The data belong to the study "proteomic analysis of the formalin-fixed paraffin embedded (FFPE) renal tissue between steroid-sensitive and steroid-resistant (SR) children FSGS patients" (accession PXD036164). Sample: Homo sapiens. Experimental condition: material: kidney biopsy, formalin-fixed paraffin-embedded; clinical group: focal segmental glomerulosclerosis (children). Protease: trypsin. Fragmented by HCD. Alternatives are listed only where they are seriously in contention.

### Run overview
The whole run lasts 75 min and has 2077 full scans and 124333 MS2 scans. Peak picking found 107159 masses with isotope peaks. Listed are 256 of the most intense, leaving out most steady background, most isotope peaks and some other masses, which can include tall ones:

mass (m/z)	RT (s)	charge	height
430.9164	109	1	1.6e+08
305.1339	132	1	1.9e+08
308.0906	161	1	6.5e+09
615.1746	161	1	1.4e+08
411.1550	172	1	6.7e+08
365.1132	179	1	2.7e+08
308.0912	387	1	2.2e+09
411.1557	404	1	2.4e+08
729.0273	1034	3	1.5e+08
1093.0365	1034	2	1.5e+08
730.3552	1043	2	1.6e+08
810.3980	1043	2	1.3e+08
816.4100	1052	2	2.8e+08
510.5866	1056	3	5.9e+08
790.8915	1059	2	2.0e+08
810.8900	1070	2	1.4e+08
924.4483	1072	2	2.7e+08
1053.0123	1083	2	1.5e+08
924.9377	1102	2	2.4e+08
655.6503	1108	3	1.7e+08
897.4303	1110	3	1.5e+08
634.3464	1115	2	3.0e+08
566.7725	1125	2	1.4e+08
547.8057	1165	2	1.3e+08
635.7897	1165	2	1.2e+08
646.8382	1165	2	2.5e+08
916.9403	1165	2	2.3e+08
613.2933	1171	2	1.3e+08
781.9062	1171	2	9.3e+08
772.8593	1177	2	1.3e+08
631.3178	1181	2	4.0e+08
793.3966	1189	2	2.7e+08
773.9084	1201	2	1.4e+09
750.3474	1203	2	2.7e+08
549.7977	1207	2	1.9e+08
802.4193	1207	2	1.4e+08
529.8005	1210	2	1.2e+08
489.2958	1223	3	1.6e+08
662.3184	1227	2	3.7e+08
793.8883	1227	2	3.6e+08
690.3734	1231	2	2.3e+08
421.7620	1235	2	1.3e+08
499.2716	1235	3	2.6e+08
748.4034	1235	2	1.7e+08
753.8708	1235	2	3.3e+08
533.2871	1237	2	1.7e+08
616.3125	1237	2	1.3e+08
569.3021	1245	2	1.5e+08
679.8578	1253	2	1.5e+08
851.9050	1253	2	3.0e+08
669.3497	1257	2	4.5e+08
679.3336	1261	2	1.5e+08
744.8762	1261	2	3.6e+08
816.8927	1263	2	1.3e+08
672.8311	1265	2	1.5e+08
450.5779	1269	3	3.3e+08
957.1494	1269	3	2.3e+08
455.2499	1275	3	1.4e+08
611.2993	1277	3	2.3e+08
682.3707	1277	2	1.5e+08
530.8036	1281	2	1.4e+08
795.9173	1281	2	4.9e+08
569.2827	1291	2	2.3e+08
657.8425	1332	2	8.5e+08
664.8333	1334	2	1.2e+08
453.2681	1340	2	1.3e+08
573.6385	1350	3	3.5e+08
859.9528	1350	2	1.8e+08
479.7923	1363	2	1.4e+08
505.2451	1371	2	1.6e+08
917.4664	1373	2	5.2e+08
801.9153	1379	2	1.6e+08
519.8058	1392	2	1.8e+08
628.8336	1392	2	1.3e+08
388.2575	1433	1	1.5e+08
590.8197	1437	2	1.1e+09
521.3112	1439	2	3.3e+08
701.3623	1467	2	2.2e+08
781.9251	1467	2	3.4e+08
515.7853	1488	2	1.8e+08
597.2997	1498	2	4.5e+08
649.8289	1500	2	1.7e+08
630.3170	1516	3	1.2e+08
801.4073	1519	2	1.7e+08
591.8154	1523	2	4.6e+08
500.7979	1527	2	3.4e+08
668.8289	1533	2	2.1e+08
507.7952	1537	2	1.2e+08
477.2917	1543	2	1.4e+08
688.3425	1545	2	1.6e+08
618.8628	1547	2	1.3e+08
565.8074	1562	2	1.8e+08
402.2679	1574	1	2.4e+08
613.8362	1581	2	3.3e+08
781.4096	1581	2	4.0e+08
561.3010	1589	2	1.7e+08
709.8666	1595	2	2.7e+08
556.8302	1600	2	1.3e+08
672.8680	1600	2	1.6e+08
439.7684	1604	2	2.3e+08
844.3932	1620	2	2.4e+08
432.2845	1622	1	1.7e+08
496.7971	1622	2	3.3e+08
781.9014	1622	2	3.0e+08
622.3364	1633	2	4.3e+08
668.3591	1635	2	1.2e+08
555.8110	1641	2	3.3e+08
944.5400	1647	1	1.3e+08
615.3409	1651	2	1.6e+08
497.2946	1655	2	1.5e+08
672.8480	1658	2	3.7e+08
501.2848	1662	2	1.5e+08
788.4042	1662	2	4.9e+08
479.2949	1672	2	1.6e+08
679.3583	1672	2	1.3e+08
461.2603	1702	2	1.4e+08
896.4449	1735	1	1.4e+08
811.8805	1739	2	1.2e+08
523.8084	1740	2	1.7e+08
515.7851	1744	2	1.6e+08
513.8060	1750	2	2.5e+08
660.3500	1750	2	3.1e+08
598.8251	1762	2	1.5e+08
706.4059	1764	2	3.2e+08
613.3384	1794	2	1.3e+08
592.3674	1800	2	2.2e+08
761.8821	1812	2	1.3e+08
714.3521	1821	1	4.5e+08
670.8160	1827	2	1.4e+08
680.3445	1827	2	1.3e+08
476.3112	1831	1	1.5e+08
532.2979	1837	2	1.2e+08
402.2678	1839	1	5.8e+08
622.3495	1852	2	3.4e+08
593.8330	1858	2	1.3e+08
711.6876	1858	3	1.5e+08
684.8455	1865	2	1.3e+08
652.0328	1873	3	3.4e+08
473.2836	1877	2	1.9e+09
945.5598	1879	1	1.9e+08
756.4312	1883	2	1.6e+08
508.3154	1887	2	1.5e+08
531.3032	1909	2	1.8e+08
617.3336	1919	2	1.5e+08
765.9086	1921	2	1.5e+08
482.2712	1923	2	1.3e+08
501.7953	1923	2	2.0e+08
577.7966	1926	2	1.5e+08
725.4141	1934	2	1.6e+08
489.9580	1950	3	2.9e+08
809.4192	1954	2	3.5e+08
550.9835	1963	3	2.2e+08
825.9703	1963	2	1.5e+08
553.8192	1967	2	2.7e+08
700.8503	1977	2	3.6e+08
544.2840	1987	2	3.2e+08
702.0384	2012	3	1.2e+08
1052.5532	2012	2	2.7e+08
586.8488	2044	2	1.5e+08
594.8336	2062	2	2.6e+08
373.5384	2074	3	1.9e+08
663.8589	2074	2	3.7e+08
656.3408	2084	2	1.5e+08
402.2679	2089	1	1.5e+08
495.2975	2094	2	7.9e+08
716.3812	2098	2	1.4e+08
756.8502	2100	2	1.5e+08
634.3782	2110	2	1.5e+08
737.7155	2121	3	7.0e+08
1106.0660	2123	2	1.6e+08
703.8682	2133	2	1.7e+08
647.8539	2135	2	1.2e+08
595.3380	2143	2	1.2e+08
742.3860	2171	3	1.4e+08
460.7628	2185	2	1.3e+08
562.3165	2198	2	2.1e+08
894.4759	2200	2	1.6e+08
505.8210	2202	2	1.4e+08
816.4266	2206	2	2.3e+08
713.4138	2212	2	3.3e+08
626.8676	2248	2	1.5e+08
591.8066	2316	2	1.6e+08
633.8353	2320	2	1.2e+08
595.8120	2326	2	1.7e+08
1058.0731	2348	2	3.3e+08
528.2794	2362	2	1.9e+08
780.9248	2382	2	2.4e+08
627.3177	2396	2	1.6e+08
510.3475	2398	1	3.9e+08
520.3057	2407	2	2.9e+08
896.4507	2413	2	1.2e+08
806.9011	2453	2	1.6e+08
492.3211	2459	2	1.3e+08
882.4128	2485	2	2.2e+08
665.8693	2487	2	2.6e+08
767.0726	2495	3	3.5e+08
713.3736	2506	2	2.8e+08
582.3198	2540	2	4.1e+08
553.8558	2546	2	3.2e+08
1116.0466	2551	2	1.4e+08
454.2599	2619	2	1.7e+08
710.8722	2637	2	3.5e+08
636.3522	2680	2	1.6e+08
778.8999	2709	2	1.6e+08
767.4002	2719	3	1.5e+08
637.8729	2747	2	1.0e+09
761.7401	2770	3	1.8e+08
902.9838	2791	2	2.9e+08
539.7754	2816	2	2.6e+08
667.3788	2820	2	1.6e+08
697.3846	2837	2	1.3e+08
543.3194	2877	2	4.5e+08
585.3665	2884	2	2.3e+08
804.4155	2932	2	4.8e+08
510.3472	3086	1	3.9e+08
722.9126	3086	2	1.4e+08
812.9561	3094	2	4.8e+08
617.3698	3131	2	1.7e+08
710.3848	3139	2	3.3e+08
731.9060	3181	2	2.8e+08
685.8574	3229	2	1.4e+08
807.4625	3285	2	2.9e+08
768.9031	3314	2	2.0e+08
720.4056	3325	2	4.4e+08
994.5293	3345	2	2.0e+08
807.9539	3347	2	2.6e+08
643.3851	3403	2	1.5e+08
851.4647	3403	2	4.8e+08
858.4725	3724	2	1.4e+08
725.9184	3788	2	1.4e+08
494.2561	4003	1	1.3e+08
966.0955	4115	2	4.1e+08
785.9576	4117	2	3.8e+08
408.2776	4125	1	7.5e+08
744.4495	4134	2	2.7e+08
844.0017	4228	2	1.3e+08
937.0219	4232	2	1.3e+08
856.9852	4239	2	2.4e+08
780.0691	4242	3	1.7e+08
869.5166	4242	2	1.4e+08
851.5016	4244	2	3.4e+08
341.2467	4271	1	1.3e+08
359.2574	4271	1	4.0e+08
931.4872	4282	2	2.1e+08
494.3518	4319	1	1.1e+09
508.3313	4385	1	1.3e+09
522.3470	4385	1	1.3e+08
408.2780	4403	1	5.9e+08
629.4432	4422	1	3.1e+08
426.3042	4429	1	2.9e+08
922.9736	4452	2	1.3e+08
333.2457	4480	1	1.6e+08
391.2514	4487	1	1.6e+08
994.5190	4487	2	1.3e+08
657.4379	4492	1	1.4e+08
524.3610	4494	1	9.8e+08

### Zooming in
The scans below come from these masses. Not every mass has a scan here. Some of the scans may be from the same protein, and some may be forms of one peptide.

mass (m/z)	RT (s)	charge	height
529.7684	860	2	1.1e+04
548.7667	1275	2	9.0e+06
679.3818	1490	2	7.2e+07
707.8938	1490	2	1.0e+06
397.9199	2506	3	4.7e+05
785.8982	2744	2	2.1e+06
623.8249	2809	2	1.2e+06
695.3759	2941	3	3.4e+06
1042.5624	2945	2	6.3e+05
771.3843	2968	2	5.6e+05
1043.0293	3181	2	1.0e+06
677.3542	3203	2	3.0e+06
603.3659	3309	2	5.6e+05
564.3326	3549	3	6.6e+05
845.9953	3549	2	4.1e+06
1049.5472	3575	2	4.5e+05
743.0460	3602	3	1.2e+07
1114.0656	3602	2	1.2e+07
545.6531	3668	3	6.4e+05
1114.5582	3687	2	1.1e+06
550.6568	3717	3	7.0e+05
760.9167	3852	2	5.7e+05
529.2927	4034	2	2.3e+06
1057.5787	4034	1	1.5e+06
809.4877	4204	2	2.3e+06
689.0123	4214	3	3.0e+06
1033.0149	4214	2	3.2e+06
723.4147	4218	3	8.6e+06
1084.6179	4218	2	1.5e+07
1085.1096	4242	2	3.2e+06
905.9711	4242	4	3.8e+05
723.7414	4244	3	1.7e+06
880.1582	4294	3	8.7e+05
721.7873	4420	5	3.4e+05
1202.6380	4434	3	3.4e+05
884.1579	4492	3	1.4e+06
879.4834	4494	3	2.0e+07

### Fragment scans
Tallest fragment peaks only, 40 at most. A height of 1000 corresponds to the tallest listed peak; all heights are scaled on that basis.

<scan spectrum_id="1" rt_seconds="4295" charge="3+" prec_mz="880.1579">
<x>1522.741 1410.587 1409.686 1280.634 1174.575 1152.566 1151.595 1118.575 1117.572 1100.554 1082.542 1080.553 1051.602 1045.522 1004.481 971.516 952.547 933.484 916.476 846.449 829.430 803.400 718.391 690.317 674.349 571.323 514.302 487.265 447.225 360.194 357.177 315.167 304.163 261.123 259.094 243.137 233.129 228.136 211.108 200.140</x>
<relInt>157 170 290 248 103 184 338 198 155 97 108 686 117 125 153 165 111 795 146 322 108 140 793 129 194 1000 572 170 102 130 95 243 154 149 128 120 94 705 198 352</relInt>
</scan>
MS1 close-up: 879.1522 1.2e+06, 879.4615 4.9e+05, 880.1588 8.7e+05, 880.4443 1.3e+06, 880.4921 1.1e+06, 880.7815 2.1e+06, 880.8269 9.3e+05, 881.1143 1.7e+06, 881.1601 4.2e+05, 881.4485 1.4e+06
Peak labels: -
Peptide call: unidentified

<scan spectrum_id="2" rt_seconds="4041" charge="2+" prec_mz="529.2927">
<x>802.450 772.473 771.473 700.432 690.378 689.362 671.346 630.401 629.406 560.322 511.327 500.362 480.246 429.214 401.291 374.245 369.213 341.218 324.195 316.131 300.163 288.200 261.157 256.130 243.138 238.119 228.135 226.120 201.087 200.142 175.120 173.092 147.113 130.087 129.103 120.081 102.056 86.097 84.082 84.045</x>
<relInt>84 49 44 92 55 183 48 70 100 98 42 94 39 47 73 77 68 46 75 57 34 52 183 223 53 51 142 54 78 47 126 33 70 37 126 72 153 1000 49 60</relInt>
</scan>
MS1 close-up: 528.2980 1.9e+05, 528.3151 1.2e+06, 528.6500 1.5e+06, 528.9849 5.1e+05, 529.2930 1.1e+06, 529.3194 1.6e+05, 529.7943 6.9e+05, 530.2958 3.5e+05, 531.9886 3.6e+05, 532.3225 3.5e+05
Peak labels:
y1 +K	147.113
y2 +N	261.157
y3 +L	374.245
y4 +W	560.322
y5 +E	689.362
y6 +I	802.450
b2 +[Formyl]-NL	256.130
b3 +I	369.213
y1-H2O	129.103
y1-NH3	130.087
b2-H2O	238.119
b4-H2O	480.246
a2	228.135
a3	341.218
internal EW	316.131
internal IEW	429.214
immonium E-H2O	84.045
immonium K-NH3	84.082
immonium L/I	86.097
immonium E	102.056
Peptide call: [Formyl]-NLIEWLNK, strong, 85%

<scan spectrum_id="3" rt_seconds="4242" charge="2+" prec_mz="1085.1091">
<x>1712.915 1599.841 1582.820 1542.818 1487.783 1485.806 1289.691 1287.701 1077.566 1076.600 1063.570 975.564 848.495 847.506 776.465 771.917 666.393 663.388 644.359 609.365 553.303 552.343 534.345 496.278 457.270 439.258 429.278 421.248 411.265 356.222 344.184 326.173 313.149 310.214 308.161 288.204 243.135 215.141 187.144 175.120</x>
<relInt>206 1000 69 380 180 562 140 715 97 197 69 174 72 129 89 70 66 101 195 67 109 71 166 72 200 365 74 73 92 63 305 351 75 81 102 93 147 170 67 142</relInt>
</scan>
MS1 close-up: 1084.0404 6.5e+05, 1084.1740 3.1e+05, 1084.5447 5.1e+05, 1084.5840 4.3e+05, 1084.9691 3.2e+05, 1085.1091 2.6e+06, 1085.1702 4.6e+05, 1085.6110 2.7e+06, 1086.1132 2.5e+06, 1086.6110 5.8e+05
Peak labels:
y1 +R	175.120
y2 +L	288.204
y4 +FV	534.345
y5 +E	663.388
y6 +L	776.465
y7 +A	847.506
y9 +GA	975.564
y10 +T	1076.600
y12 +PN	1287.701
y12^2	644.359
y14 +PT	1485.806
y15 +G	1542.818
y15^2	771.917
y16 +G	1599.841
y17 +L	1712.915
b2 +Q[Deamidated]L	243.135
b3 +T	344.184
b4 +L	457.270
y16-NH3	1582.820
b3-H2O	326.173
b4-H2O	439.258
b5-H2O	552.343
b6-H2O	609.365
b7-H2O	666.393
a2	215.141
internal TPN	313.149
Peptide call: Q[Deamidated]LTLLGGPTPNTGAALEFVLR, very strong, 99%

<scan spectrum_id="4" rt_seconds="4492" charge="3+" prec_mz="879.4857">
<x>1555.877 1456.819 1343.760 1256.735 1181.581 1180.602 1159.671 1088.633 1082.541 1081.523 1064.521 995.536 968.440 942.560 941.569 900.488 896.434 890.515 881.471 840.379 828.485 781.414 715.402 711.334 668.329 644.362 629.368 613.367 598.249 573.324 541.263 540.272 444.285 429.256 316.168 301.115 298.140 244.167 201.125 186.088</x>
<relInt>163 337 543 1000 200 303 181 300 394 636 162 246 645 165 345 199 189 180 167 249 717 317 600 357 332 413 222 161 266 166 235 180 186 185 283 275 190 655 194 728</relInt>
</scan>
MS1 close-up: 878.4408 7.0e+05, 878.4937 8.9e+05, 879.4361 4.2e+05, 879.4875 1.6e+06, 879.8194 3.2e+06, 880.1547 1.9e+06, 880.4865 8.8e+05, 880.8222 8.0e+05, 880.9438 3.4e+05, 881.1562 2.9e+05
Peak labels:
y2 +PK	244.167
y4 +SL	444.285
y5 +E	573.324
y6 +A	644.362
y7 +A	715.402
y8 +L	828.485
y9 +I	941.569
y10 +F	1088.633
y11 +A	1159.671
y12 +P	1256.735
y13 +S	1343.760
b2 +NA	186.088
b3 +D	301.115
b6 +PAE	598.249
b7 +L	711.334
b8 +E	840.379
b9 +Q	968.440
b10 +I	1081.523
b11 +V	1180.602
y17-NH3^2	890.515
internal LS	201.125
internal PAE	298.140
internal PAF	316.168
internal PAELE	540.272
internal PAELEQ	668.329
Peptide call: NADPAELEQIVLSPAFILAAESLPK, very strong, 99%

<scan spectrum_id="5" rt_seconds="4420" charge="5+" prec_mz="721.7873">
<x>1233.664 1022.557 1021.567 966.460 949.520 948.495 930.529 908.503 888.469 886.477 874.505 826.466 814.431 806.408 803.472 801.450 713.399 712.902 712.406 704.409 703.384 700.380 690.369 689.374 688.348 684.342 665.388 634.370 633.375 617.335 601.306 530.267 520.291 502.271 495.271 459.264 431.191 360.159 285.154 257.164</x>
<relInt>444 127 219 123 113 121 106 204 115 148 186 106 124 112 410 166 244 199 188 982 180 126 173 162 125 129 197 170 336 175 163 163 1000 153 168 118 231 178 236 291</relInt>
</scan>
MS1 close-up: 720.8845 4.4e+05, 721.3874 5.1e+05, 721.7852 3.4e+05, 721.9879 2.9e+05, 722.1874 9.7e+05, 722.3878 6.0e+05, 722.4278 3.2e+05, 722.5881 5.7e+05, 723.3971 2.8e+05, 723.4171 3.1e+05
Peak labels:
y4	520.291
y5 +I	633.375
y6 +A	704.409
y7 +V	803.472
y8 +A	874.505
y9 +F	1021.567
y11 +PD	1233.664
y11^2	617.335
b4	285.154
b8	665.388
y4-H2O	502.271
internal PDFA	431.191
Peptide call: GGAVPIGIGIGNADITEM[Oxidation]QTISFIPDFAVAIPTFR, strong, 90%

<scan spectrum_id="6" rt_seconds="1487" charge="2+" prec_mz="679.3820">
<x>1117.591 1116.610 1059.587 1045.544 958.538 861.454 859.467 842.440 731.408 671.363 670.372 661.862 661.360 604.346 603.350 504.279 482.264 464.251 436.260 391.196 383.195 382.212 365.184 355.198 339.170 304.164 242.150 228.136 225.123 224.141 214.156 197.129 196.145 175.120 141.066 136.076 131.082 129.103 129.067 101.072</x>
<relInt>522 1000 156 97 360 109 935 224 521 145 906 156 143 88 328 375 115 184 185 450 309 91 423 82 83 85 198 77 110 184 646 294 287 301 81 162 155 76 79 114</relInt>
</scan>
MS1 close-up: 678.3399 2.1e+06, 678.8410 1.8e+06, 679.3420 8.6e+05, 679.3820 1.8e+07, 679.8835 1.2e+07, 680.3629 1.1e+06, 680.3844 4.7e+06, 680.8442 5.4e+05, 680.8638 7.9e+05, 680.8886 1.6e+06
Peak labels:
y1 +R	175.120
y2 +E	304.164
y3 +S	391.196
y4 +I	504.279
y5 +V	603.350
y6 +Q	731.408
y7 +Q	859.467
y8 +V	958.538
y9 +T	1059.587
y10 +G	1116.610
b2 +QL	242.150
y7-NH3	842.440
b2-H2O	224.141
b2-NH3	225.123
b4-H2O	382.212
b4-NH3	383.195
b5-NH3	482.264
a1	101.072
a2	214.156
p-H2O^2	670.372
internal VQ	228.136
Peptide call: QLGTVQQVISER, very strong, 99%

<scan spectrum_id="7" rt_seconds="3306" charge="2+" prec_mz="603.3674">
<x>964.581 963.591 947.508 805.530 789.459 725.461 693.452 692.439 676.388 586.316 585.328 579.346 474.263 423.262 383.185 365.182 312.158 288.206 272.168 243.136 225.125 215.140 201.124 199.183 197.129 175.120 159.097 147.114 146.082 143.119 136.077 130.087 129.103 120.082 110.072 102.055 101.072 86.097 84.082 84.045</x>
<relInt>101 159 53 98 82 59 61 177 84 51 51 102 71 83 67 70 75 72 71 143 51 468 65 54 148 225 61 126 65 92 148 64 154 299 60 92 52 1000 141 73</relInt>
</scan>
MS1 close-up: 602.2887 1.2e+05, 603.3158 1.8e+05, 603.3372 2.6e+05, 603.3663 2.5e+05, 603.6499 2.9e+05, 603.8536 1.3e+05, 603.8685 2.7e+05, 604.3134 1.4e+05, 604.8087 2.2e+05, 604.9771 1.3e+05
Peak labels:
y1 +K	147.114
y3 +YL	423.262
y4 +K[Formyl]	579.346
y5 +L	692.439
y6 +I	805.530
y8 +SA	963.591
b2 +EI	243.136
y1-H2O	129.103
y1-NH3	130.087
b2-H2O	225.125
b3-H2O	312.158
a1	102.055
a2	215.140
internal IS	201.124
immonium E-H2O	84.045
immonium K-NH3	84.082
immonium L/I	86.097
immonium Y	136.077
Peptide call: EISAILK[Formyl]YLK, strong, 90%

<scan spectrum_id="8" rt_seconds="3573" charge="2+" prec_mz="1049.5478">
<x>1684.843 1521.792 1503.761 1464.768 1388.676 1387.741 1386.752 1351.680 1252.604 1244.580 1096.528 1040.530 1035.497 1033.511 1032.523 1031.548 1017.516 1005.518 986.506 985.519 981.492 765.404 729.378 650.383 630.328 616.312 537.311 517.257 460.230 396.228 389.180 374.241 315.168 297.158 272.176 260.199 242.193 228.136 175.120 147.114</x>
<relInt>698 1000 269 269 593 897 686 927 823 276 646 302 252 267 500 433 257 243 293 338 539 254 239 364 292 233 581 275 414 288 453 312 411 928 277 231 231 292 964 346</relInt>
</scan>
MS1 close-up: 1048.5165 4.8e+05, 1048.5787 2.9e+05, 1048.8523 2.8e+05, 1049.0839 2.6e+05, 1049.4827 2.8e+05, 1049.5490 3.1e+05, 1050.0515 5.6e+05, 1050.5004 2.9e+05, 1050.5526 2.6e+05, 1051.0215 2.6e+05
Peak labels:
y1 +K	147.114
y2 +L	260.199
y3 +N	374.241
y4 +Y	537.311
y5 +I	650.383
y6 +D	765.404
y8 +SE	981.492
y9 +D	1096.528
y10 +K[Formyl]	1252.604
y11 +V	1351.680
y12 +I	1464.768
y13 +G	1521.792
y14 +Y	1684.843
y17^2 +VSV	985.519
b3 +AGV	228.136
b4 +S	315.168
y13-H2O	1503.761
y18-NH3^2	1005.518
b4-H2O	297.158
b5-H2O	396.228
b7-H2O	616.312
p-H2O^2	1040.530
Peptide call: AGVSVYGIVK[Formyl]DSEDIYNLK, strong, 90%

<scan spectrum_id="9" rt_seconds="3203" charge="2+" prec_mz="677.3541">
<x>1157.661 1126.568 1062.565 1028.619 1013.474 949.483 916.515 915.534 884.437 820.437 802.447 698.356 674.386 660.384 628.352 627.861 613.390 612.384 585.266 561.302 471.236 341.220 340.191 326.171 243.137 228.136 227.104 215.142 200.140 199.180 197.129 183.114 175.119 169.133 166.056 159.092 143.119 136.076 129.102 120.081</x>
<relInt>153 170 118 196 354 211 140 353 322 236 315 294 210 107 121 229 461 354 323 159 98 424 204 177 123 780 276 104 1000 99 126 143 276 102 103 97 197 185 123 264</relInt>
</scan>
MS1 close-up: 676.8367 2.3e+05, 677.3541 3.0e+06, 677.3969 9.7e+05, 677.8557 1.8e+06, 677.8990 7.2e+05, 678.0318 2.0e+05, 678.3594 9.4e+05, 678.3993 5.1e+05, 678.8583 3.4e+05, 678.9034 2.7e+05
Peak labels:
y1 +M[Oxidation]	166.056
y3 +K[Methyl]Y	471.236
y4 +N	585.266
y5 +L	698.356
y6 +W	884.437
y7 +E	1013.474
y8 +I	1126.568
b2 +NL	228.136
b3 +I	341.220
y6-CH4SO	820.437
y7-CH4SO	949.483
y8-CH4SO	1062.565
a2	200.140
internal IE-CO	215.142
internal IE	243.137
immonium Y	136.076
immonium W	159.092
Peptide call: NLIEWLNK[Methyl]YM[Oxidation], strong, 90%

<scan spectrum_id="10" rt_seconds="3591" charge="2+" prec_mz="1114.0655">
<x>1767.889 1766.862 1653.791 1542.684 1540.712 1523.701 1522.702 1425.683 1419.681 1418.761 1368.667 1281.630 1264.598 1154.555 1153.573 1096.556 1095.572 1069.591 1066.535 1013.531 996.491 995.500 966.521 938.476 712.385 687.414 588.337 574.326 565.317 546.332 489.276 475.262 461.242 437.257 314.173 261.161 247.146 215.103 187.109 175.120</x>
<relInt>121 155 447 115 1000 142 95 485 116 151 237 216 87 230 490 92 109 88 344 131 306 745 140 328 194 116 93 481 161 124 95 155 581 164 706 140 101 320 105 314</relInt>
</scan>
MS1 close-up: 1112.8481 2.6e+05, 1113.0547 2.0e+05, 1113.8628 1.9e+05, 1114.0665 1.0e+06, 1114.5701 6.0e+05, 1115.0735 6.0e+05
Peak labels:
y1 +R	175.120
y3 +YV	437.257
y4 +Q	565.317
y5 +F	712.385
y7 +PE	938.476
y8 +G	995.500
y9 +A	1066.535
y10 +S	1153.573
y11 +Q	1281.630
y12 +S	1368.667
y13 +G	1425.683
y14 +D	1540.712
y15 +I	1653.791
y16 +L	1766.862
b2 +DV	215.103
b3 +V	314.173
b4 +F	461.242
b5 +L	574.326
b6 +I	687.414
y11-NH3	1264.598
y14-H2O	1522.702
y14-NH3	1523.701
a2	187.109
a5	546.332
internal VF	247.146
internal FL	261.161
internal FLID	489.276
Peptide call: DVVFLIDGSQSAGPEFQYVR, very strong, 99%

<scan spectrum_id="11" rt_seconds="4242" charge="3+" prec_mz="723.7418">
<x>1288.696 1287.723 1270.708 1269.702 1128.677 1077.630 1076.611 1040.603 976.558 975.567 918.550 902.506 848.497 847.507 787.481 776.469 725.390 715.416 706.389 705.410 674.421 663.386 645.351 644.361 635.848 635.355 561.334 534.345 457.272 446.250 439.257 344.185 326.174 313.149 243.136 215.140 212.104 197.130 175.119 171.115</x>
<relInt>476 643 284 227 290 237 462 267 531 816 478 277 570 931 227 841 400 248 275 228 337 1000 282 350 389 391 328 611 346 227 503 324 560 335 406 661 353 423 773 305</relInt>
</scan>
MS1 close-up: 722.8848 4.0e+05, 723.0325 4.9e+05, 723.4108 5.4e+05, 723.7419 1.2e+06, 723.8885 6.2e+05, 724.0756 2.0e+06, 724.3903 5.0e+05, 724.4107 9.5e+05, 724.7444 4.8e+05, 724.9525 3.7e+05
Same neutral mass as scan 3, at another charge and at about the same time. Recurring here: that scan's y4, y5, y6, y7, y9, y10, y12 and y12^2.
Peak labels:
y1 +R	175.119
y4 +FVL	534.345
y5 +E	663.386
y6 +L	776.469
y7 +A	847.507
y8 +A	918.550
y9 +G	975.567
y10 +T	1076.611
y12 +PN	1287.723
y12^2	644.361
b2 +Q[Deamidated]L	243.136
b3 +T	344.185
b4 +L	457.272
y12-H2O	1269.702
y12-NH3	1270.708
y12-H2O^2	635.355
y12-NH3^2	635.848
b3-H2O	326.174
b4-H2O	439.257
a2	215.140
internal LG	171.115
internal PN	212.104
Peptide call: Q[Deamidated]LTLLGGPTPNTGAALEFVLR, very strong, 99%

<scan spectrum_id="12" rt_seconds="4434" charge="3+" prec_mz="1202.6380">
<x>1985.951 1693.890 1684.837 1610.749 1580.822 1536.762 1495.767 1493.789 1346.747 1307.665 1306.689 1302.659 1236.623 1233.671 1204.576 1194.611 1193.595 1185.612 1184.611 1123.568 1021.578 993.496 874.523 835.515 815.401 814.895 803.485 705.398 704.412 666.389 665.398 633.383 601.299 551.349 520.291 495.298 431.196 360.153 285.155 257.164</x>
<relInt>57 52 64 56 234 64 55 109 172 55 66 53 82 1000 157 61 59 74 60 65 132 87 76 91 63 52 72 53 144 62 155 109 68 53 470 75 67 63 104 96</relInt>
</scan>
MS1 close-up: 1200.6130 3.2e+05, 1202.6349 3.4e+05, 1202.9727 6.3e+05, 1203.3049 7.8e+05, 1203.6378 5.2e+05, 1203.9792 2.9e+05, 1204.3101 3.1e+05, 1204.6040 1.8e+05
Relative to scan 5, this peptide measures about 0.99 Da heavier. Recurring here: that scan's b8, y4, y5, y6, y7, y8, y9 and y11.
Peak labels:
y4	520.291
y5 +I	633.383
y6 +A	704.412
y7 +V	803.485
y8 +A	874.523
y9 +F	1021.578
y11 +PD	1233.671
y12 +I	1346.747
y13 +F	1493.789
y14 +S	1580.822
b4	285.155
b6 +PI	495.298
b8 +GI	665.398
b10 +GI	835.515
b14	1193.595
b15 +I	1306.689
b17 +TE	1536.762
internal PDF	360.153
internal PDFA	431.196
internal PDFAVA	601.299
Peptide call: GGAVPIGIGIGN[Deamidated]ADITEM[Oxidation]QTISFIPDFAVAIPTFR, weak, 55%; GGAVPIGIGIGNADITEM[Oxidation]QTISFIPDFAVAIPTFR as its M+1 isotope, very weak, 25%; GGAVPIGIGIGNADITEM[Oxidation]Q[Deamidated]TISFIPDFAVAIPTFR, very weak, 15%

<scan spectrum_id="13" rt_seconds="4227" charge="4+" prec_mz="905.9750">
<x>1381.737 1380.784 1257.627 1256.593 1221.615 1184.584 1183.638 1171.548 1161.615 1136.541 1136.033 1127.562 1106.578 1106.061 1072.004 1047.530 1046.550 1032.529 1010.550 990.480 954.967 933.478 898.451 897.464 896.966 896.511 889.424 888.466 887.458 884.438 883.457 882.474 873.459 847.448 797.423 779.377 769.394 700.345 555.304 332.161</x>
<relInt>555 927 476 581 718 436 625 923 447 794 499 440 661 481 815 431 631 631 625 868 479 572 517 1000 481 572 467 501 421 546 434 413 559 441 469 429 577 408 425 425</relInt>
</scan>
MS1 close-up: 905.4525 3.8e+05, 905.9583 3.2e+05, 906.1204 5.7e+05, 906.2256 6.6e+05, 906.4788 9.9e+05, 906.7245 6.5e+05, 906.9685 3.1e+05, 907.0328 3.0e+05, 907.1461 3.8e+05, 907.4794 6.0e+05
Peak labels:
y14^2	897.464
y15^2 +D	954.967
y16^2 +A	990.480
y17^2 +Y	1072.004
y18^2 +Q	1136.033
y19^2 +A	1171.548
y21^2 +AV	1256.593
b7	769.394
b8 +I	882.474
b9 +Q	1010.550
y7-H2O	883.457
y7-NH3	884.438
y18^2 13C	1136.541
Peptide call: LEIGQDLIQVAVAQYADTVRPEFYFNTH[Carbamidomethyl]PTK, very weak, 25%; LEIGQDLIQVAVAQYADTVRPE[Carbamidomethyl]FYFNTHPTK, very weak, 5%
Too few site-determining ions to place the modification firmly.

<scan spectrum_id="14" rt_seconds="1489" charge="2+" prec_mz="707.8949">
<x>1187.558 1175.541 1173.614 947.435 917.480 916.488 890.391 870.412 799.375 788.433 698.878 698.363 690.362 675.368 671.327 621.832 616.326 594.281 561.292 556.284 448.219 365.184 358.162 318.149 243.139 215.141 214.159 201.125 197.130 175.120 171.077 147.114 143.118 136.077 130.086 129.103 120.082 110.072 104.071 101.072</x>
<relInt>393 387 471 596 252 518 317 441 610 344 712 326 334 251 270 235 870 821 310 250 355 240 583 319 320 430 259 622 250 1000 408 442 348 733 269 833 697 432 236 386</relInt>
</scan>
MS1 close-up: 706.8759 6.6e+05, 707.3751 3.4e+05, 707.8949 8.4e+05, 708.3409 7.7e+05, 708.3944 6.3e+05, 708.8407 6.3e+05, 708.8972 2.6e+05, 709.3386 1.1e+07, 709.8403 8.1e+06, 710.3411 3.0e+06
Relative to scan 6, the neutral mass is about 57.03 Da heavier. Shared peaks include that scan's y1. Moved by the same mass: that scan's y3 to 448.219, y4 to 561.292, y6 to 788.433, y7 to 916.488, y10 to 1173.614.
Peak labels:
y1 +R	175.120
y3 +SE[Carbamidomethyl]	448.219
y4 +I	561.292
y6 +QV	788.433
y7 +Q	916.488
y10 +GTV	1173.614
a1	101.072
a2	214.159
p-H2O^2	698.878
Peptide call: QLGTVQQVISE[Carbamidomethyl]R, moderate, 75%

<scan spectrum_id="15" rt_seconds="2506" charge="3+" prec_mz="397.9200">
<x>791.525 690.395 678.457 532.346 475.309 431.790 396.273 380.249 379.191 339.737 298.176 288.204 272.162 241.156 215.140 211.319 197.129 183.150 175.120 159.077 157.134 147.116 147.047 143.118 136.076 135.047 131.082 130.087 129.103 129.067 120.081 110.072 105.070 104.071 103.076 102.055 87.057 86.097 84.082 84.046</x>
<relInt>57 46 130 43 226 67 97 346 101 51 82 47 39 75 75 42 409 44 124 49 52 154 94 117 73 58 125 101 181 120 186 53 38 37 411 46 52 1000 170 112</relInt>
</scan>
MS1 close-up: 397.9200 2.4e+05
Peak labels:
y1 +K	147.116
y5	678.457
y5^2	339.737
y6 +I	791.525
y6^2	396.273
y7^2 +A	431.790
y8^2 +S	475.309
y1-H2O	129.103
y1-NH3	130.087
a1	102.055
a2	215.140
internal ISA	272.162
immonium E-H2O	84.046
immonium K-NH3	84.082
immonium L/I	86.097
immonium Y	136.076
Peptide call: EISAILK[Methyl]YLK, strong, 85%

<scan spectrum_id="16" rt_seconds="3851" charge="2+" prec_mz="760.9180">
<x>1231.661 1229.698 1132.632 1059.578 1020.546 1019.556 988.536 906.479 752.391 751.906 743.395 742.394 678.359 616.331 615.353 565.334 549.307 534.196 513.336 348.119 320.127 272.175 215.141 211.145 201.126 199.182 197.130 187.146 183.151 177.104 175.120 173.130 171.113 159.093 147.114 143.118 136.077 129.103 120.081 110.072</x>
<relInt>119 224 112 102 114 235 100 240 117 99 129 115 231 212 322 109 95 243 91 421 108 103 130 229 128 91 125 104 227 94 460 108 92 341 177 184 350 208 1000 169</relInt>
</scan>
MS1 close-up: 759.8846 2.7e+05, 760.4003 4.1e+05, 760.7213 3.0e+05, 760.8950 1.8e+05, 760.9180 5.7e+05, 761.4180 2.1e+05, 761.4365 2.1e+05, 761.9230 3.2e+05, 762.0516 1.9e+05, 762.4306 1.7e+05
Peak labels:
y1 +R	175.120
y4 +FVQ	549.307
y5 +E	678.359
y6 +K[Succinyl]	906.479
y7 +L	1019.556
y8 +L	1132.632
y9 +P	1229.698
b6	615.353
p-H2O^2	751.906
p-NH3^2	752.391
immonium F	120.081
Peptide call: SGFPLLK[Succinyl]EFVQR, strong, 90%

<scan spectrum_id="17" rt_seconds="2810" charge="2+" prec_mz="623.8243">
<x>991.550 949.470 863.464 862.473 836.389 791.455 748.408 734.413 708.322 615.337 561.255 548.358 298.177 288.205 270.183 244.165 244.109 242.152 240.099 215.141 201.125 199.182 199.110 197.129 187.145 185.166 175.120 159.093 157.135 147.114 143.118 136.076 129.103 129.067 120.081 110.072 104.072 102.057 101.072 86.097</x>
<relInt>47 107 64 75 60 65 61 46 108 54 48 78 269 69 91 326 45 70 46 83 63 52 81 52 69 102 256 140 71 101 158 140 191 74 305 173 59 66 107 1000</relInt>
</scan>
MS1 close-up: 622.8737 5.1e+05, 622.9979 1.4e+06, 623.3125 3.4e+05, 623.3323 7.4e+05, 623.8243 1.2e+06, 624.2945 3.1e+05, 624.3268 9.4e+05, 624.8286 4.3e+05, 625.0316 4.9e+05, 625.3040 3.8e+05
Peak labels:
y1 +K	147.114
y2 +P	244.165
y5 +SDD	561.255
y6 +F	708.322
y7 +Q	836.389
y8 +I	949.470
b2 +[Formyl]-VA	199.110
b3 +V	298.177
y1-H2O	129.103
a3	270.183
internal IQ	242.152
immonium L/I	86.097
immonium Q	101.072
immonium F	120.081
Peptide call: [Formyl]-VAVIQFSDDPK, strong, 85%

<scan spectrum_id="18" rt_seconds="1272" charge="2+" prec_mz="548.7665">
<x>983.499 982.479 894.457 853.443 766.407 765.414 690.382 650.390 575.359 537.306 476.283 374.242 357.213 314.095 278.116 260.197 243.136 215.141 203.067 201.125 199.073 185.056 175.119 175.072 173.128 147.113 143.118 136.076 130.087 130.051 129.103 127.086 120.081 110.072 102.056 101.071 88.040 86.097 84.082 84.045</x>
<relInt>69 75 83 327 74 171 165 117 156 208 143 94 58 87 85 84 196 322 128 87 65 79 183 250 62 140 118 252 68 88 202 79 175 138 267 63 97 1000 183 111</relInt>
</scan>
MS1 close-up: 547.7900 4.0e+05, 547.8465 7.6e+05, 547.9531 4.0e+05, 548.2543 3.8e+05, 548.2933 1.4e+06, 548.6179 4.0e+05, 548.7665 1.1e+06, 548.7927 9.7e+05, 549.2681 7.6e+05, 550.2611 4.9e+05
Relative to scan 8, the neutral mass is about 1001.56 Da lighter. The peaks in common include scan 8's y1, y2, y3, y4, y5 and y6.
Peak labels:
y1 +K	147.113
y2 +L	260.197
y3 +N	374.242
y4 +Y	537.306
y5 +I	650.390
y6 +D	765.414
y7 +E	894.457
b2 +DS	203.067
y1-H2O	129.103
y1-NH3	130.087
y3-NH3	357.213
b2-H2O	185.056
b3-H2O	314.095
a1	88.040
a2	175.072
internal YN	278.116
immonium E-H2O	84.045
immonium K-NH3	84.082
immonium L/I	86.097
immonium E	102.056
immonium Y	136.076
Peptide call: DSEDIYNLK, very strong, 99%

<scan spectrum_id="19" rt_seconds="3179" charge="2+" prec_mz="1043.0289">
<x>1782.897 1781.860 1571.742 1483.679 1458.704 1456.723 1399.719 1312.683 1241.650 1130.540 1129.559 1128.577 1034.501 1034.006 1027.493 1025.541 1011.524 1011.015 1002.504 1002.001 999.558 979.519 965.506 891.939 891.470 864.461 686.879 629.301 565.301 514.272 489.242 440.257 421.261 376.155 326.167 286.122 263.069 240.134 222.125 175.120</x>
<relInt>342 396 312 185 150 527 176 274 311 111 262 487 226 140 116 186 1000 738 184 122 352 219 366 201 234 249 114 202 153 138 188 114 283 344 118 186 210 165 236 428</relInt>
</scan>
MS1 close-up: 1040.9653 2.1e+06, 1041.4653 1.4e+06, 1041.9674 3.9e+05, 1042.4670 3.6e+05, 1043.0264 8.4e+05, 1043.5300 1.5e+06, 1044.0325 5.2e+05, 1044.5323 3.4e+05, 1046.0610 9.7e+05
Peak labels:
y1 +R	175.120
y3 +FV	421.261
y8	864.461
y9 +T	965.506
y10 +Y	1128.577
y11 +L	1241.650
y12 +A	1312.683
y13 +S	1399.719
y14 +G	1456.723
y15 +D	1571.742
y17^2 +PL	891.470
b4	514.272
b5 +D	629.301
b2-CH4SO	240.134
b2-H2O	286.122
b5-CH4SO	565.301
p-H2O^2	1034.006
p-NH3^2	1034.501
Peptide call: [Formyl]-M[Oxidation]KPLDGSALYTGSALDFVR, weak, 45%; M[Oxidation]K[Formyl]PLDGSALYTGSALDFVR, weak, 40%; [Formyl]-MKP[Oxidation]LDGSALYTGSALDFVR, very weak, 5%
Too few site-determining ions to place the modification firmly.

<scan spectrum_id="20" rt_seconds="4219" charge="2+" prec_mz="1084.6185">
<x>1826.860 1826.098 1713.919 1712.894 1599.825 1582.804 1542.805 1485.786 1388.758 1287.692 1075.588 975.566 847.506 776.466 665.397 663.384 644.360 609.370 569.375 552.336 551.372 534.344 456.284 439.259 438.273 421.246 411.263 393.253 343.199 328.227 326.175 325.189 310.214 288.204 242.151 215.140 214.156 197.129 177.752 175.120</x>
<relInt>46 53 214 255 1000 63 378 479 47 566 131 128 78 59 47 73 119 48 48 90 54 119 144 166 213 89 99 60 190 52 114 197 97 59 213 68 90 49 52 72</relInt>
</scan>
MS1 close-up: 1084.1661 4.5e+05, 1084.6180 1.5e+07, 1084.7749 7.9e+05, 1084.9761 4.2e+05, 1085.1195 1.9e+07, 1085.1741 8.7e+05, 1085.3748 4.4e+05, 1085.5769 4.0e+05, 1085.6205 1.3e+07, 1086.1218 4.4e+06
Compared with scan 11, this peptide measures about 0.98 Da lighter. The peaks in common include that scan's y1, y4, y5, y6, y7, y9 and y12^2. Moved by the same mass: that scan's b2 to 242.151, b3 to 343.199, b4 to 456.284.
Peak labels:
y1 +R	175.120
y2 +L	288.204
y4 +FV	534.344
y5 +E	663.384
y6 +L	776.466
y7 +A	847.506
y9 +GA	975.566
y12^2 +PNT	644.360
y13 +T	1388.758
b2 +QL	242.151
b3 +T	343.199
b4 +L	456.284
b3-H2O	325.189
b3-NH3	326.175
b4-H2O	438.273
b4-NH3	439.259
b5-NH3	552.336
b7-H2O	665.397
a2	214.156
internal LT-H2O	197.129
internal LT	215.140
internal LTL-H2O	310.214
internal LTL	328.227
Peptide call: QLTLLGGPTPNTGAALEFVLR, very strong, 99%

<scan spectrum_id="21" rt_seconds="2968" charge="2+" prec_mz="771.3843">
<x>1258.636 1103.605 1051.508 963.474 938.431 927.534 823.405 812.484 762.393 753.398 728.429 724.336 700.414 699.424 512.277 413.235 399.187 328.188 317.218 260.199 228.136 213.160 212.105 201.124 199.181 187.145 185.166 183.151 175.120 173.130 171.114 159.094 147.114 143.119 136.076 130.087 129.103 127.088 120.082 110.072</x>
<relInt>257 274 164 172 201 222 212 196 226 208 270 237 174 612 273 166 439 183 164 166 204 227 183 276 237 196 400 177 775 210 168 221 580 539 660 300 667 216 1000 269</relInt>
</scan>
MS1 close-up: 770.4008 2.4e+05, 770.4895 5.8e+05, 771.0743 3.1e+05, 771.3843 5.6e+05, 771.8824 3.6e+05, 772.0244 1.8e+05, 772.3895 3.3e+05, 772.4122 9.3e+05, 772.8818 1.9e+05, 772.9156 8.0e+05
Peak labels:
y1 +R	175.120
y6	724.336
y7 +V	823.405
y8 +D	938.431
y9 +L	1051.508
b2 +LV	213.160
b3 +D	328.188
a2	185.166
immonium F	120.082
immonium Y	136.076
Peptide call: LVDYLDVGFDT[Formyl]TR, weak, 45%; LVDYLDVGFDTT[Formyl]R, weak, 45%
Too few site-determining ions to place the modification firmly.

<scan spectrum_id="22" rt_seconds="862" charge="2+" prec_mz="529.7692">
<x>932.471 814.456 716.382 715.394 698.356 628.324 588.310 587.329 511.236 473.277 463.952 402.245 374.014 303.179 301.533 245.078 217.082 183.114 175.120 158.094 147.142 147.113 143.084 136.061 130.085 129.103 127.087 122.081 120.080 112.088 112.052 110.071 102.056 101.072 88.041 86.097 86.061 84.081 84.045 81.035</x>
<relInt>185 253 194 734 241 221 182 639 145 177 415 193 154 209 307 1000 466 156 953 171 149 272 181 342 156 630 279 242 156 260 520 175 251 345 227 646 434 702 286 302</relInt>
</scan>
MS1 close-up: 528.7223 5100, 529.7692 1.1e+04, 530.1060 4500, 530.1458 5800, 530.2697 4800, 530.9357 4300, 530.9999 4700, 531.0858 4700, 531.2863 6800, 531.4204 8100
Peak labels:
y1 +R	175.120
y2 +Q	303.179
y3 +V	402.245
y5 +NA	587.329
y6 +Q	715.394
y7 +V	814.456
b2 +DE	245.078
y1-NH3	158.094
y6-NH3	698.356
a1	88.041
a2	217.082
immonium E-H2O	84.045
immonium Q	101.072
immonium E	102.056
immonium R-NH3	112.088
Peptide call: DEVQNAVQR, very strong, 99%

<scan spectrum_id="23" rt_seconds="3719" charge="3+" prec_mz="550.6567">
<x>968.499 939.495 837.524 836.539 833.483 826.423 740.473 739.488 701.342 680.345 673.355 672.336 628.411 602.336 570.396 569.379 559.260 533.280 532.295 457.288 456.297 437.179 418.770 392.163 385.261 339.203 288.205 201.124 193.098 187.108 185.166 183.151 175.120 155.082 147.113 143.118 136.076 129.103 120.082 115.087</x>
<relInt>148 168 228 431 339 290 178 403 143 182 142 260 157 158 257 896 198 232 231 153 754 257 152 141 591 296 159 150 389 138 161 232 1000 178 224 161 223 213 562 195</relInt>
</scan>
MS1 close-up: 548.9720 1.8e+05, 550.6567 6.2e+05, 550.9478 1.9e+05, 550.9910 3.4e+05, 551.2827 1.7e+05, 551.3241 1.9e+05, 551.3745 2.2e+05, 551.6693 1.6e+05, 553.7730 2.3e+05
Peak labels:
y1 +R	175.120
y2 +L	288.205
y3 +P	385.261
y4 +A	456.297
y5 +L	569.379
y7 +GL	739.488
y8 +P	836.539
y8^2	418.770
b7	701.342
b10 +LPG	968.499
a2	115.087
internal PG	155.082
internal PLQ	339.203
internal PLQGM[Dioxidation]	559.260
Peptide call: AAPLQGM[Dioxidation]LPGLLAPLR, strong, 85%

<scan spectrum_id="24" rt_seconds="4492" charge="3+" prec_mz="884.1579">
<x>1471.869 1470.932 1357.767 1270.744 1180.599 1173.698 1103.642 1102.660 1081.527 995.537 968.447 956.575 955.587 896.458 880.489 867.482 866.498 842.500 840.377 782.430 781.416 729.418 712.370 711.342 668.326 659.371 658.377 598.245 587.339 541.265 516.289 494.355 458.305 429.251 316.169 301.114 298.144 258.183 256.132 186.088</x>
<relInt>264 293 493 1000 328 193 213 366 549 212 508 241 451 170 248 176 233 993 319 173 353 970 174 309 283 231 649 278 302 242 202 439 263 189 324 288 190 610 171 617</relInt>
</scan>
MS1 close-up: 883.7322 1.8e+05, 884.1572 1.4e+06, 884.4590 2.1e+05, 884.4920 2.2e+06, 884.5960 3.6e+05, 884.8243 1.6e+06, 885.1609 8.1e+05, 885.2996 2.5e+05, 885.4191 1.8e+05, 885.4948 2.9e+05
Peak labels: -
Peptide call: no confident match

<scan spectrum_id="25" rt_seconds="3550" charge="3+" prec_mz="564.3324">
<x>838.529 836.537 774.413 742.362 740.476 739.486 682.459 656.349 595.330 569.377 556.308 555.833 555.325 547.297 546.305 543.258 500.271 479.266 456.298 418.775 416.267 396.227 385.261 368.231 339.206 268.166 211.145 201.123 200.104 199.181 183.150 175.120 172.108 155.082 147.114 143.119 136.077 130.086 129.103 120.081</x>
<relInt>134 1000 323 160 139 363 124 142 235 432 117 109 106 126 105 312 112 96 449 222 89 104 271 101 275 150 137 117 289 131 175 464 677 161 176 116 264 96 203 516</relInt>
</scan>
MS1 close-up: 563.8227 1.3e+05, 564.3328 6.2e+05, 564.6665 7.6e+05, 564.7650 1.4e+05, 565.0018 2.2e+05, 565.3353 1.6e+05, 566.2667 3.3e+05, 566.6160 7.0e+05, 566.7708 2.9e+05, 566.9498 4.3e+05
Relative to scan 23, this peptide measures about 41.03 Da heavier. Recurring here: that scan's y1, y3, y4, y5, y7, y8 and y8^2. Shifted by that mass: that scan's b7 to 742.362.
Peak labels:
y1 +R	175.120
y3 +PL	385.261
y4 +A	456.298
y5 +L	569.377
y6 +L	682.459
y7 +G	739.486
y8 +P	836.537
y8^2	418.775
b2 +[Carbamidomethyl]-AA	200.104
b6	595.330
b7 +M[Oxidation]	742.362
y3-NH3	368.231
a2	172.108
internal PG	155.082
internal PL-CO	183.150
internal PL	211.145
internal LPG	268.166
internal PLQ	339.206
internal PLQG	396.227
internal PLQGM[Oxidation]L	656.349
Peptide call: [Carbamidomethyl]-AAPLQGM[Oxidation]LPGLLAPLR, moderate, 65%; [Carbamidomethyl]-AAP[Oxidation]LQGMLPGLLAPLR, very weak, 5%
Too few site-determining ions to place the modification firmly.

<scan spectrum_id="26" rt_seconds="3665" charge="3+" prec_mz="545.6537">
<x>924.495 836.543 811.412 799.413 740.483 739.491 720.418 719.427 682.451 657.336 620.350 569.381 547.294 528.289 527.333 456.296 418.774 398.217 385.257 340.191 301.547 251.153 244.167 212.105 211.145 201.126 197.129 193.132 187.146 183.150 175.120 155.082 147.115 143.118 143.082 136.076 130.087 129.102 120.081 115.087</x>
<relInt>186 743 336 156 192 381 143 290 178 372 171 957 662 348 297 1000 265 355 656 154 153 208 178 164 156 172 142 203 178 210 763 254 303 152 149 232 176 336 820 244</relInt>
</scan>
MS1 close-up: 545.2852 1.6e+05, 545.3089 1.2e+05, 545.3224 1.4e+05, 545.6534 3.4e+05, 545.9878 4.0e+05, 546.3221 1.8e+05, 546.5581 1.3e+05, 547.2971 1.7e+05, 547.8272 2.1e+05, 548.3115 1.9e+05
Against scan 23, the neutral mass is about 15.01 Da lighter. The peaks in common include that scan's y1, y3, y4, y5, y7, y8 and y8^2.
Peak labels:
y1 +R	175.120
y3 +PL	385.257
y3^2	193.132
y4 +A	456.296
y5 +L	569.381
y7 +GL	739.491
y8 +P	836.543
y8^2	418.774
b2 +AA	143.082
b8	799.413
a2	115.087
internal PG	155.082
internal PL-CO	183.150
internal PL	211.145
internal PLQ[Deamidated]	340.191
internal PLQ[Deamidated]GM[Oxidation]L	657.336
Peptide call: AAPLQ[Deamidated]GM[Oxidation]LPGLLAPLR, moderate, 65%; AAP[Oxidation]LQ[Deamidated]GMLPGLLAPLR, very weak, 25%
Too few site-determining ions to place the modification firmly.

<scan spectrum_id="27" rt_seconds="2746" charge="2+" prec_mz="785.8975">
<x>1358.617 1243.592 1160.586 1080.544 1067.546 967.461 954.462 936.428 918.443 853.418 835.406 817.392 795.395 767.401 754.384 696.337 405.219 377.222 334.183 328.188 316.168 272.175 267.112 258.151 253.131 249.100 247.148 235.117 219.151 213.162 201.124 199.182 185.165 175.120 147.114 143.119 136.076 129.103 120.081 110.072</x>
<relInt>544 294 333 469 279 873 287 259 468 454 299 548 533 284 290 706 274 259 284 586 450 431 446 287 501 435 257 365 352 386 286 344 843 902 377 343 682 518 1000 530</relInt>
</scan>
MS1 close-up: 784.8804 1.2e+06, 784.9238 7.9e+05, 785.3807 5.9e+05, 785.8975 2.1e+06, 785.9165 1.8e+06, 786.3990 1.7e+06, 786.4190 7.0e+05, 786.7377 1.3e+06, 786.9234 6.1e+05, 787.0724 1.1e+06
Peak labels:
y1 +R	175.120
y3 +TT	377.222
y6 +GFD	696.337
y7 +V	795.395
y8 +D[Carbamidomethyl]	967.461
y9 +L	1080.544
y10 +Y	1243.592
y11 +D	1358.617
b2 +LV	213.162
b3 +D	328.188
a2	185.165
immonium F	120.081
immonium Y	136.076
Peptide call: LVDYLD[Carbamidomethyl]VGFDTTR, moderate, 75%

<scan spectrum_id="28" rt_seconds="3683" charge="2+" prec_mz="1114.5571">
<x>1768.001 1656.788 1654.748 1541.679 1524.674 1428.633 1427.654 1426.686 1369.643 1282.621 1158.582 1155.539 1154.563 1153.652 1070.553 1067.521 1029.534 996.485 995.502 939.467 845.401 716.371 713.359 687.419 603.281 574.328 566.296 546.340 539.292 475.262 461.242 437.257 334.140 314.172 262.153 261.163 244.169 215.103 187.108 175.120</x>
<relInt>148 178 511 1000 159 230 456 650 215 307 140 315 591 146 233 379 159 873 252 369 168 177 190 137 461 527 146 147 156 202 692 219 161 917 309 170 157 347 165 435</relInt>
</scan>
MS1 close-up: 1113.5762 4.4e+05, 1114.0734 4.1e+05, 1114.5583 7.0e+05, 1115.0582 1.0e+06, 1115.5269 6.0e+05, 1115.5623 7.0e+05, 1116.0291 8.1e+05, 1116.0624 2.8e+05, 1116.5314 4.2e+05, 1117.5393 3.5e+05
Relative to scan 10, the neutral mass is about 0.98 Da heavier. The peaks in common include scan 10's b2, b3, b4, b5, b6, y1 and y3. Moved by the same mass: scan 10's y4 to 566.296, y5 to 713.359, y7 to 939.467, y8 to 996.485, y9 to 1067.521.
Peak labels:
y1 +R	175.120
y3 +YV	437.257
y4 +Q[Deamidated]	566.296
y5 +F	713.359
y7 +PE	939.467
y8 +G	996.485
y9 +A	1067.521
y10 +S	1154.563
y11 +Q	1282.621
y12 +S	1369.643
y13 +G	1426.686
y14 +D	1541.679
y15 +I	1654.748
b2 +DV	215.103
b3 +V	314.172
b4 +F	461.242
b5 +L	574.328
b6 +I	687.419
y14-NH3	1524.674
a2	187.108
internal FL	261.163
Peptide call: DVVFLIDGSQSAGPEFQ[Deamidated]YVR, very strong, 99%

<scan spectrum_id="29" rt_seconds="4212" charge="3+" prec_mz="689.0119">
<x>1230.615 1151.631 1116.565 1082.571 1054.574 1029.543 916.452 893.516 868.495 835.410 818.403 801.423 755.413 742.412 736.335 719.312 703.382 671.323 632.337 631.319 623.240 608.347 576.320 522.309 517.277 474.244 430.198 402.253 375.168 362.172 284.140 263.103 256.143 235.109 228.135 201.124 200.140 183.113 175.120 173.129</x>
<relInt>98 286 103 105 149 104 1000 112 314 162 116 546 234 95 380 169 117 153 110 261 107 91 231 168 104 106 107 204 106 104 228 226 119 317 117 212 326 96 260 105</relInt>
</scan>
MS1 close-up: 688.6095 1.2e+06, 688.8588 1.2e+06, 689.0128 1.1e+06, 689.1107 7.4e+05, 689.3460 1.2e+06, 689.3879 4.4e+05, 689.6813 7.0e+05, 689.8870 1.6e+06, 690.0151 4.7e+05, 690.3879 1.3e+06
Peak labels:
y1 +R	175.120
y3 +NI	402.253
y4 +D	517.277
y5 +N	631.319
y7 +IG	801.423
y8 +D	916.452
y9 +L	1029.543
y10 +S	1116.565
y11 +N	1230.615
b2 +DF	263.103
b3 +V	362.172
b6 +M[Oxidation]NL	736.335
b7 +V	835.410
y6-NH3	671.323
b6-NH3	719.312
a2	235.109
internal SL-CO	173.129
internal SL-H2O	183.113
internal SL	201.124
internal NSLD	430.198
internal VM[Oxidation]NL	474.244
Peptide call: DFVM[Oxidation]NLVNSLDIGNDNIR, very strong, 99%
Probable second peptide in the scan: NLPWLFTFNVK/2 at m/z 689.89, with b2 228.135, y5 608.347, y6 755.413, y7 868.495, y8 1054.574, y9 1151.631

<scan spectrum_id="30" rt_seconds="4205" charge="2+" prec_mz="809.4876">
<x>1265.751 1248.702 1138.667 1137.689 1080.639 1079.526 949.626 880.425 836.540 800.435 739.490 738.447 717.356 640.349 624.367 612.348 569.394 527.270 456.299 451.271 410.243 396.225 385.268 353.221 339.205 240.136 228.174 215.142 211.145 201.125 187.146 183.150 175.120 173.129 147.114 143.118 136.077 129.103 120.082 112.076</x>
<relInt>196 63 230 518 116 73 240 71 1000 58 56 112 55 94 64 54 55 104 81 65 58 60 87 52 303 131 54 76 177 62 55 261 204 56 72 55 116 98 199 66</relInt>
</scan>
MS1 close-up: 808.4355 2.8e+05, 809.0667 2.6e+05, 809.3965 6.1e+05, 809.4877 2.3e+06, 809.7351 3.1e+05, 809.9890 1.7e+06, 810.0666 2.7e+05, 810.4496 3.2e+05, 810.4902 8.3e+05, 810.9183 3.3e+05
Compared with scan 23, the neutral mass is about 31.99 Da lighter. Recurring here: that scan's y1, y4, y7 and y8.
Peak labels:
y1 +R	175.120
y4 +APL	456.299
y7 +GLL	739.490
y8 +P	836.540
y9 +L	949.626
y11 +GM	1137.689
y12 +Q	1265.751
y14^2 +PL	738.447
b3 +AAP	240.136
b4 +L	353.221
internal PL-CO	183.150
internal PL	211.145
internal PLQ	339.205
internal PLQG	396.225
internal APLQ	410.243
internal PLQGM	527.270
internal PLQGML	640.349
Peptide call: AAPLQGMLPGLLAPLR, very strong, 99%

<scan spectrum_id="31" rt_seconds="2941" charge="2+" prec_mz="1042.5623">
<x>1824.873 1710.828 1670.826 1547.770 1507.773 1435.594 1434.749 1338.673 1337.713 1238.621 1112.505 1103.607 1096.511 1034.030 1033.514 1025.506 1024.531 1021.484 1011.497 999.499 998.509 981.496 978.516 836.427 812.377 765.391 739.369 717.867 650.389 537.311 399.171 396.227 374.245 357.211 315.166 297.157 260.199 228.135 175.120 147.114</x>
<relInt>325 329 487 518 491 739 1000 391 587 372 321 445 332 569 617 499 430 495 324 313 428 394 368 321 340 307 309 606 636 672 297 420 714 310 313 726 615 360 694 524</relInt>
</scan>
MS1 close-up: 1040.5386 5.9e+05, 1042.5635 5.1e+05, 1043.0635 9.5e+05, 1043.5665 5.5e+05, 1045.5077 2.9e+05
Relative to scan 8, the neutral mass is about 13.97 Da lighter. Recurring here: that scan's b4, y1, y2, y3, y4, y5, y8 and y9. Shifted by that mass, divided by the ion's charge: scan 8's y10 to 1238.621, y11 to 1337.713, y17^2 to 978.516.
Peak labels:
y1 +K	147.114
y2 +L	260.199
y3 +N	374.245
y4 +Y	537.311
y5 +I	650.389
y8 +SED	981.496
y9 +D	1096.511
y10 +K[Methyl]	1238.621
y11 +V	1337.713
y13 +GI	1507.773
y17^2	978.516
b3 +AGV	228.135
b4 +S	315.166
b11	1103.607
b14^2 +SED	717.867
b15 +I	1547.770
b16 +Y	1710.828
b17 +N	1824.873
y3-NH3	357.211
y18-NH3^2	998.509
b4-H2O	297.157
b5-H2O	396.227
b15-H2O^2	765.391
p-NH3^2	1034.030
Peptide call: AGVSVYGIVK[Methyl]DSEDIYNLK, strong, 90%

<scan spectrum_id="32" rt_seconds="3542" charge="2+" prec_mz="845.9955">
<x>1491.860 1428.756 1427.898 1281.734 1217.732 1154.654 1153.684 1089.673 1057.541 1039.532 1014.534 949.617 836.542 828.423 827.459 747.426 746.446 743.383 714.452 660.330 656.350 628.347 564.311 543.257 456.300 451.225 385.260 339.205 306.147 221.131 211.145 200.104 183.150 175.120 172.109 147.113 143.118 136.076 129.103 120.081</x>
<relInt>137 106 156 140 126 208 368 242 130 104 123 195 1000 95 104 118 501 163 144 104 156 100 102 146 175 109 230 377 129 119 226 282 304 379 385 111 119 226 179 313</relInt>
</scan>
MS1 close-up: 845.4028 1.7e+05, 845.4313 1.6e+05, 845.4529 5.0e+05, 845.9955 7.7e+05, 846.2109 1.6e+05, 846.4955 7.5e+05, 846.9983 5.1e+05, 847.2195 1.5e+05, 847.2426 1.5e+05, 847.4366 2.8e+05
Relative to scan 30, the neutral mass is about 73.02 Da heavier. Recurring here: scan 30's y1, y4, y8 and y9.
Peak labels:
y1 +R	175.120
y3 +PL	385.260
y4 +A	456.300
y8	836.542
y9 +L	949.617
y11 +GM[Oxidation]	1153.684
y12 +Q	1281.734
y14 +PL	1491.860
y14^2	746.446
b2 +[Carbamidomethyl]-AA	200.104
a2	172.109
internal PL-CO	183.150
internal PL	211.145
internal PLQ	339.205
internal PLQGM[Oxidation]L	656.350
Peptide call: [Carbamidomethyl]-AAPLQGM[Oxidation]LPGLLAPLR, weak, 60%

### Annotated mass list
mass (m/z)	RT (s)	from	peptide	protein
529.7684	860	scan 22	DEVQNAVQR	COL6A3
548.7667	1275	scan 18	DSEDIYNLK	CMBL
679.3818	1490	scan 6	QLGTVQQVISER	COL6A3
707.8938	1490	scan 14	QLGTVQQVISE[Carbamidomethyl]R (uncertain)	COL6A3, if the peptide is right
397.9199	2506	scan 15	EISAILK[Methyl]YLK	CMBL
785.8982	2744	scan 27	LVDYLD[Carbamidomethyl]VGFDTTR (uncertain)	COL6A3, if the peptide is right
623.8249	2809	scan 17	[Formyl]-VAVIQFSDDPK	COL6A3
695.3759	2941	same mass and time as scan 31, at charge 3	AGVSVYGIVK[Methyl]DSEDIYNLK	CMBL
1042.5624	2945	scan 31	AGVSVYGIVK[Methyl]DSEDIYNLK	CMBL
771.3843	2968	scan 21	LVDYLDVGFDT[Formyl]TR (site uncertain)	COL6A3
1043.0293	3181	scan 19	[Formyl]-M[Oxidation]KPLDGSALYTGSALDFVR (site uncertain)	COL6A3
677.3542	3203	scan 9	NLIEWLNK[Methyl]YM[Oxidation]	CMBL
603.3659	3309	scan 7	EISAILK[Formyl]YLK	CMBL
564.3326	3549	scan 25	[Carbamidomethyl]-AAPLQGM[Oxidation]LPGLLAPLR (uncertain)	COL6A3, if the peptide is right
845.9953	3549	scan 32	[Carbamidomethyl]-AAPLQGM[Oxidation]LPGLLAPLR (uncertain)	COL6A3, if the peptide is right
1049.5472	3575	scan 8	AGVSVYGIVK[Formyl]DSEDIYNLK	CMBL
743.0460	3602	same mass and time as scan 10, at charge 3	DVVFLIDGSQSAGPEFQYVR	COL6A3
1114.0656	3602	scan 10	DVVFLIDGSQSAGPEFQYVR	COL6A3
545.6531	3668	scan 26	AAPLQ[Deamidated]GM[Oxidation]LPGLLAPLR (site uncertain)	COL6A3
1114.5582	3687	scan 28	DVVFLIDGSQSAGPEFQ[Deamidated]YVR	COL6A3
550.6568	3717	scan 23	AAPLQGM[Dioxidation]LPGLLAPLR	COL6A3
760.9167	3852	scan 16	SGFPLLK[Succinyl]EFVQR	COL6A3
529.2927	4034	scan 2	[Formyl]-NLIEWLNK	CMBL
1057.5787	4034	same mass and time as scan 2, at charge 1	[Formyl]-NLIEWLNK	CMBL
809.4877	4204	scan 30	AAPLQGMLPGLLAPLR	COL6A3
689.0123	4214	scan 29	DFVM[Oxidation]NLVNSLDIGNDNIR	COL6A3
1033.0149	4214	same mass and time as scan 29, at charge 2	DFVM[Oxidation]NLVNSLDIGNDNIR	COL6A3
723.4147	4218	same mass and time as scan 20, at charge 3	QLTLLGGPTPNTGAALEFVLR	COL6A3
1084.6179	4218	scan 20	QLTLLGGPTPNTGAALEFVLR	COL6A3
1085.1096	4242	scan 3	Q[Deamidated]LTLLGGPTPNTGAALEFVLR	COL6A3
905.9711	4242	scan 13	LEIGQDLIQVAVAQYADTVRPEFYFNTH[Carbamidomethyl]PTK (only a guess)	COL6A3, if the peptide is right
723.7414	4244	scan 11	Q[Deamidated]LTLLGGPTPNTGAALEFVLR	COL6A3
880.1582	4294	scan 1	unassigned	-
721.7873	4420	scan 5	GGAVPIGIGIGNADITEM[Oxidation]QTISFIPDFAVAIPTFR	COL6A3
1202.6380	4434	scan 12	GGAVPIGIGIGN[Deamidated]ADITEM[Oxidation]QTISFIPDFAVAIPTFR (modification uncertain)	COL6A3
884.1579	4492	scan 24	unassigned	-
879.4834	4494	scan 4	NADPAELEQIVLSPAFILAAESLPK	COL6A3

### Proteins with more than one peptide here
- Scans 2, 7, 8, 9, 15, 18 and 31: 5 peptides of Carboxymethylenebutenolidase homolog (CMBL, Q96DG6). These scans cover residues 109-118, 150-168 and 236-245 of its 245 residues.
- Scans 3, 4, 5, 6, 10, 11, 12, 16, 17, 19, 20, 21, 22, 23, 26, 28, 29 and 30: 12 peptides of Collagen alpha-3(VI) chain (COL6A3, P12111). These scans cover residues 515-533, 610-625, 660-677, 977-1001, 1042-1053, 1097-1117, 1158-1204, 1233-1252, 1258-1281 and 1293-1301 of its 3177 residues. Scans 13, 14, 25, 27 and 32 may belong here too.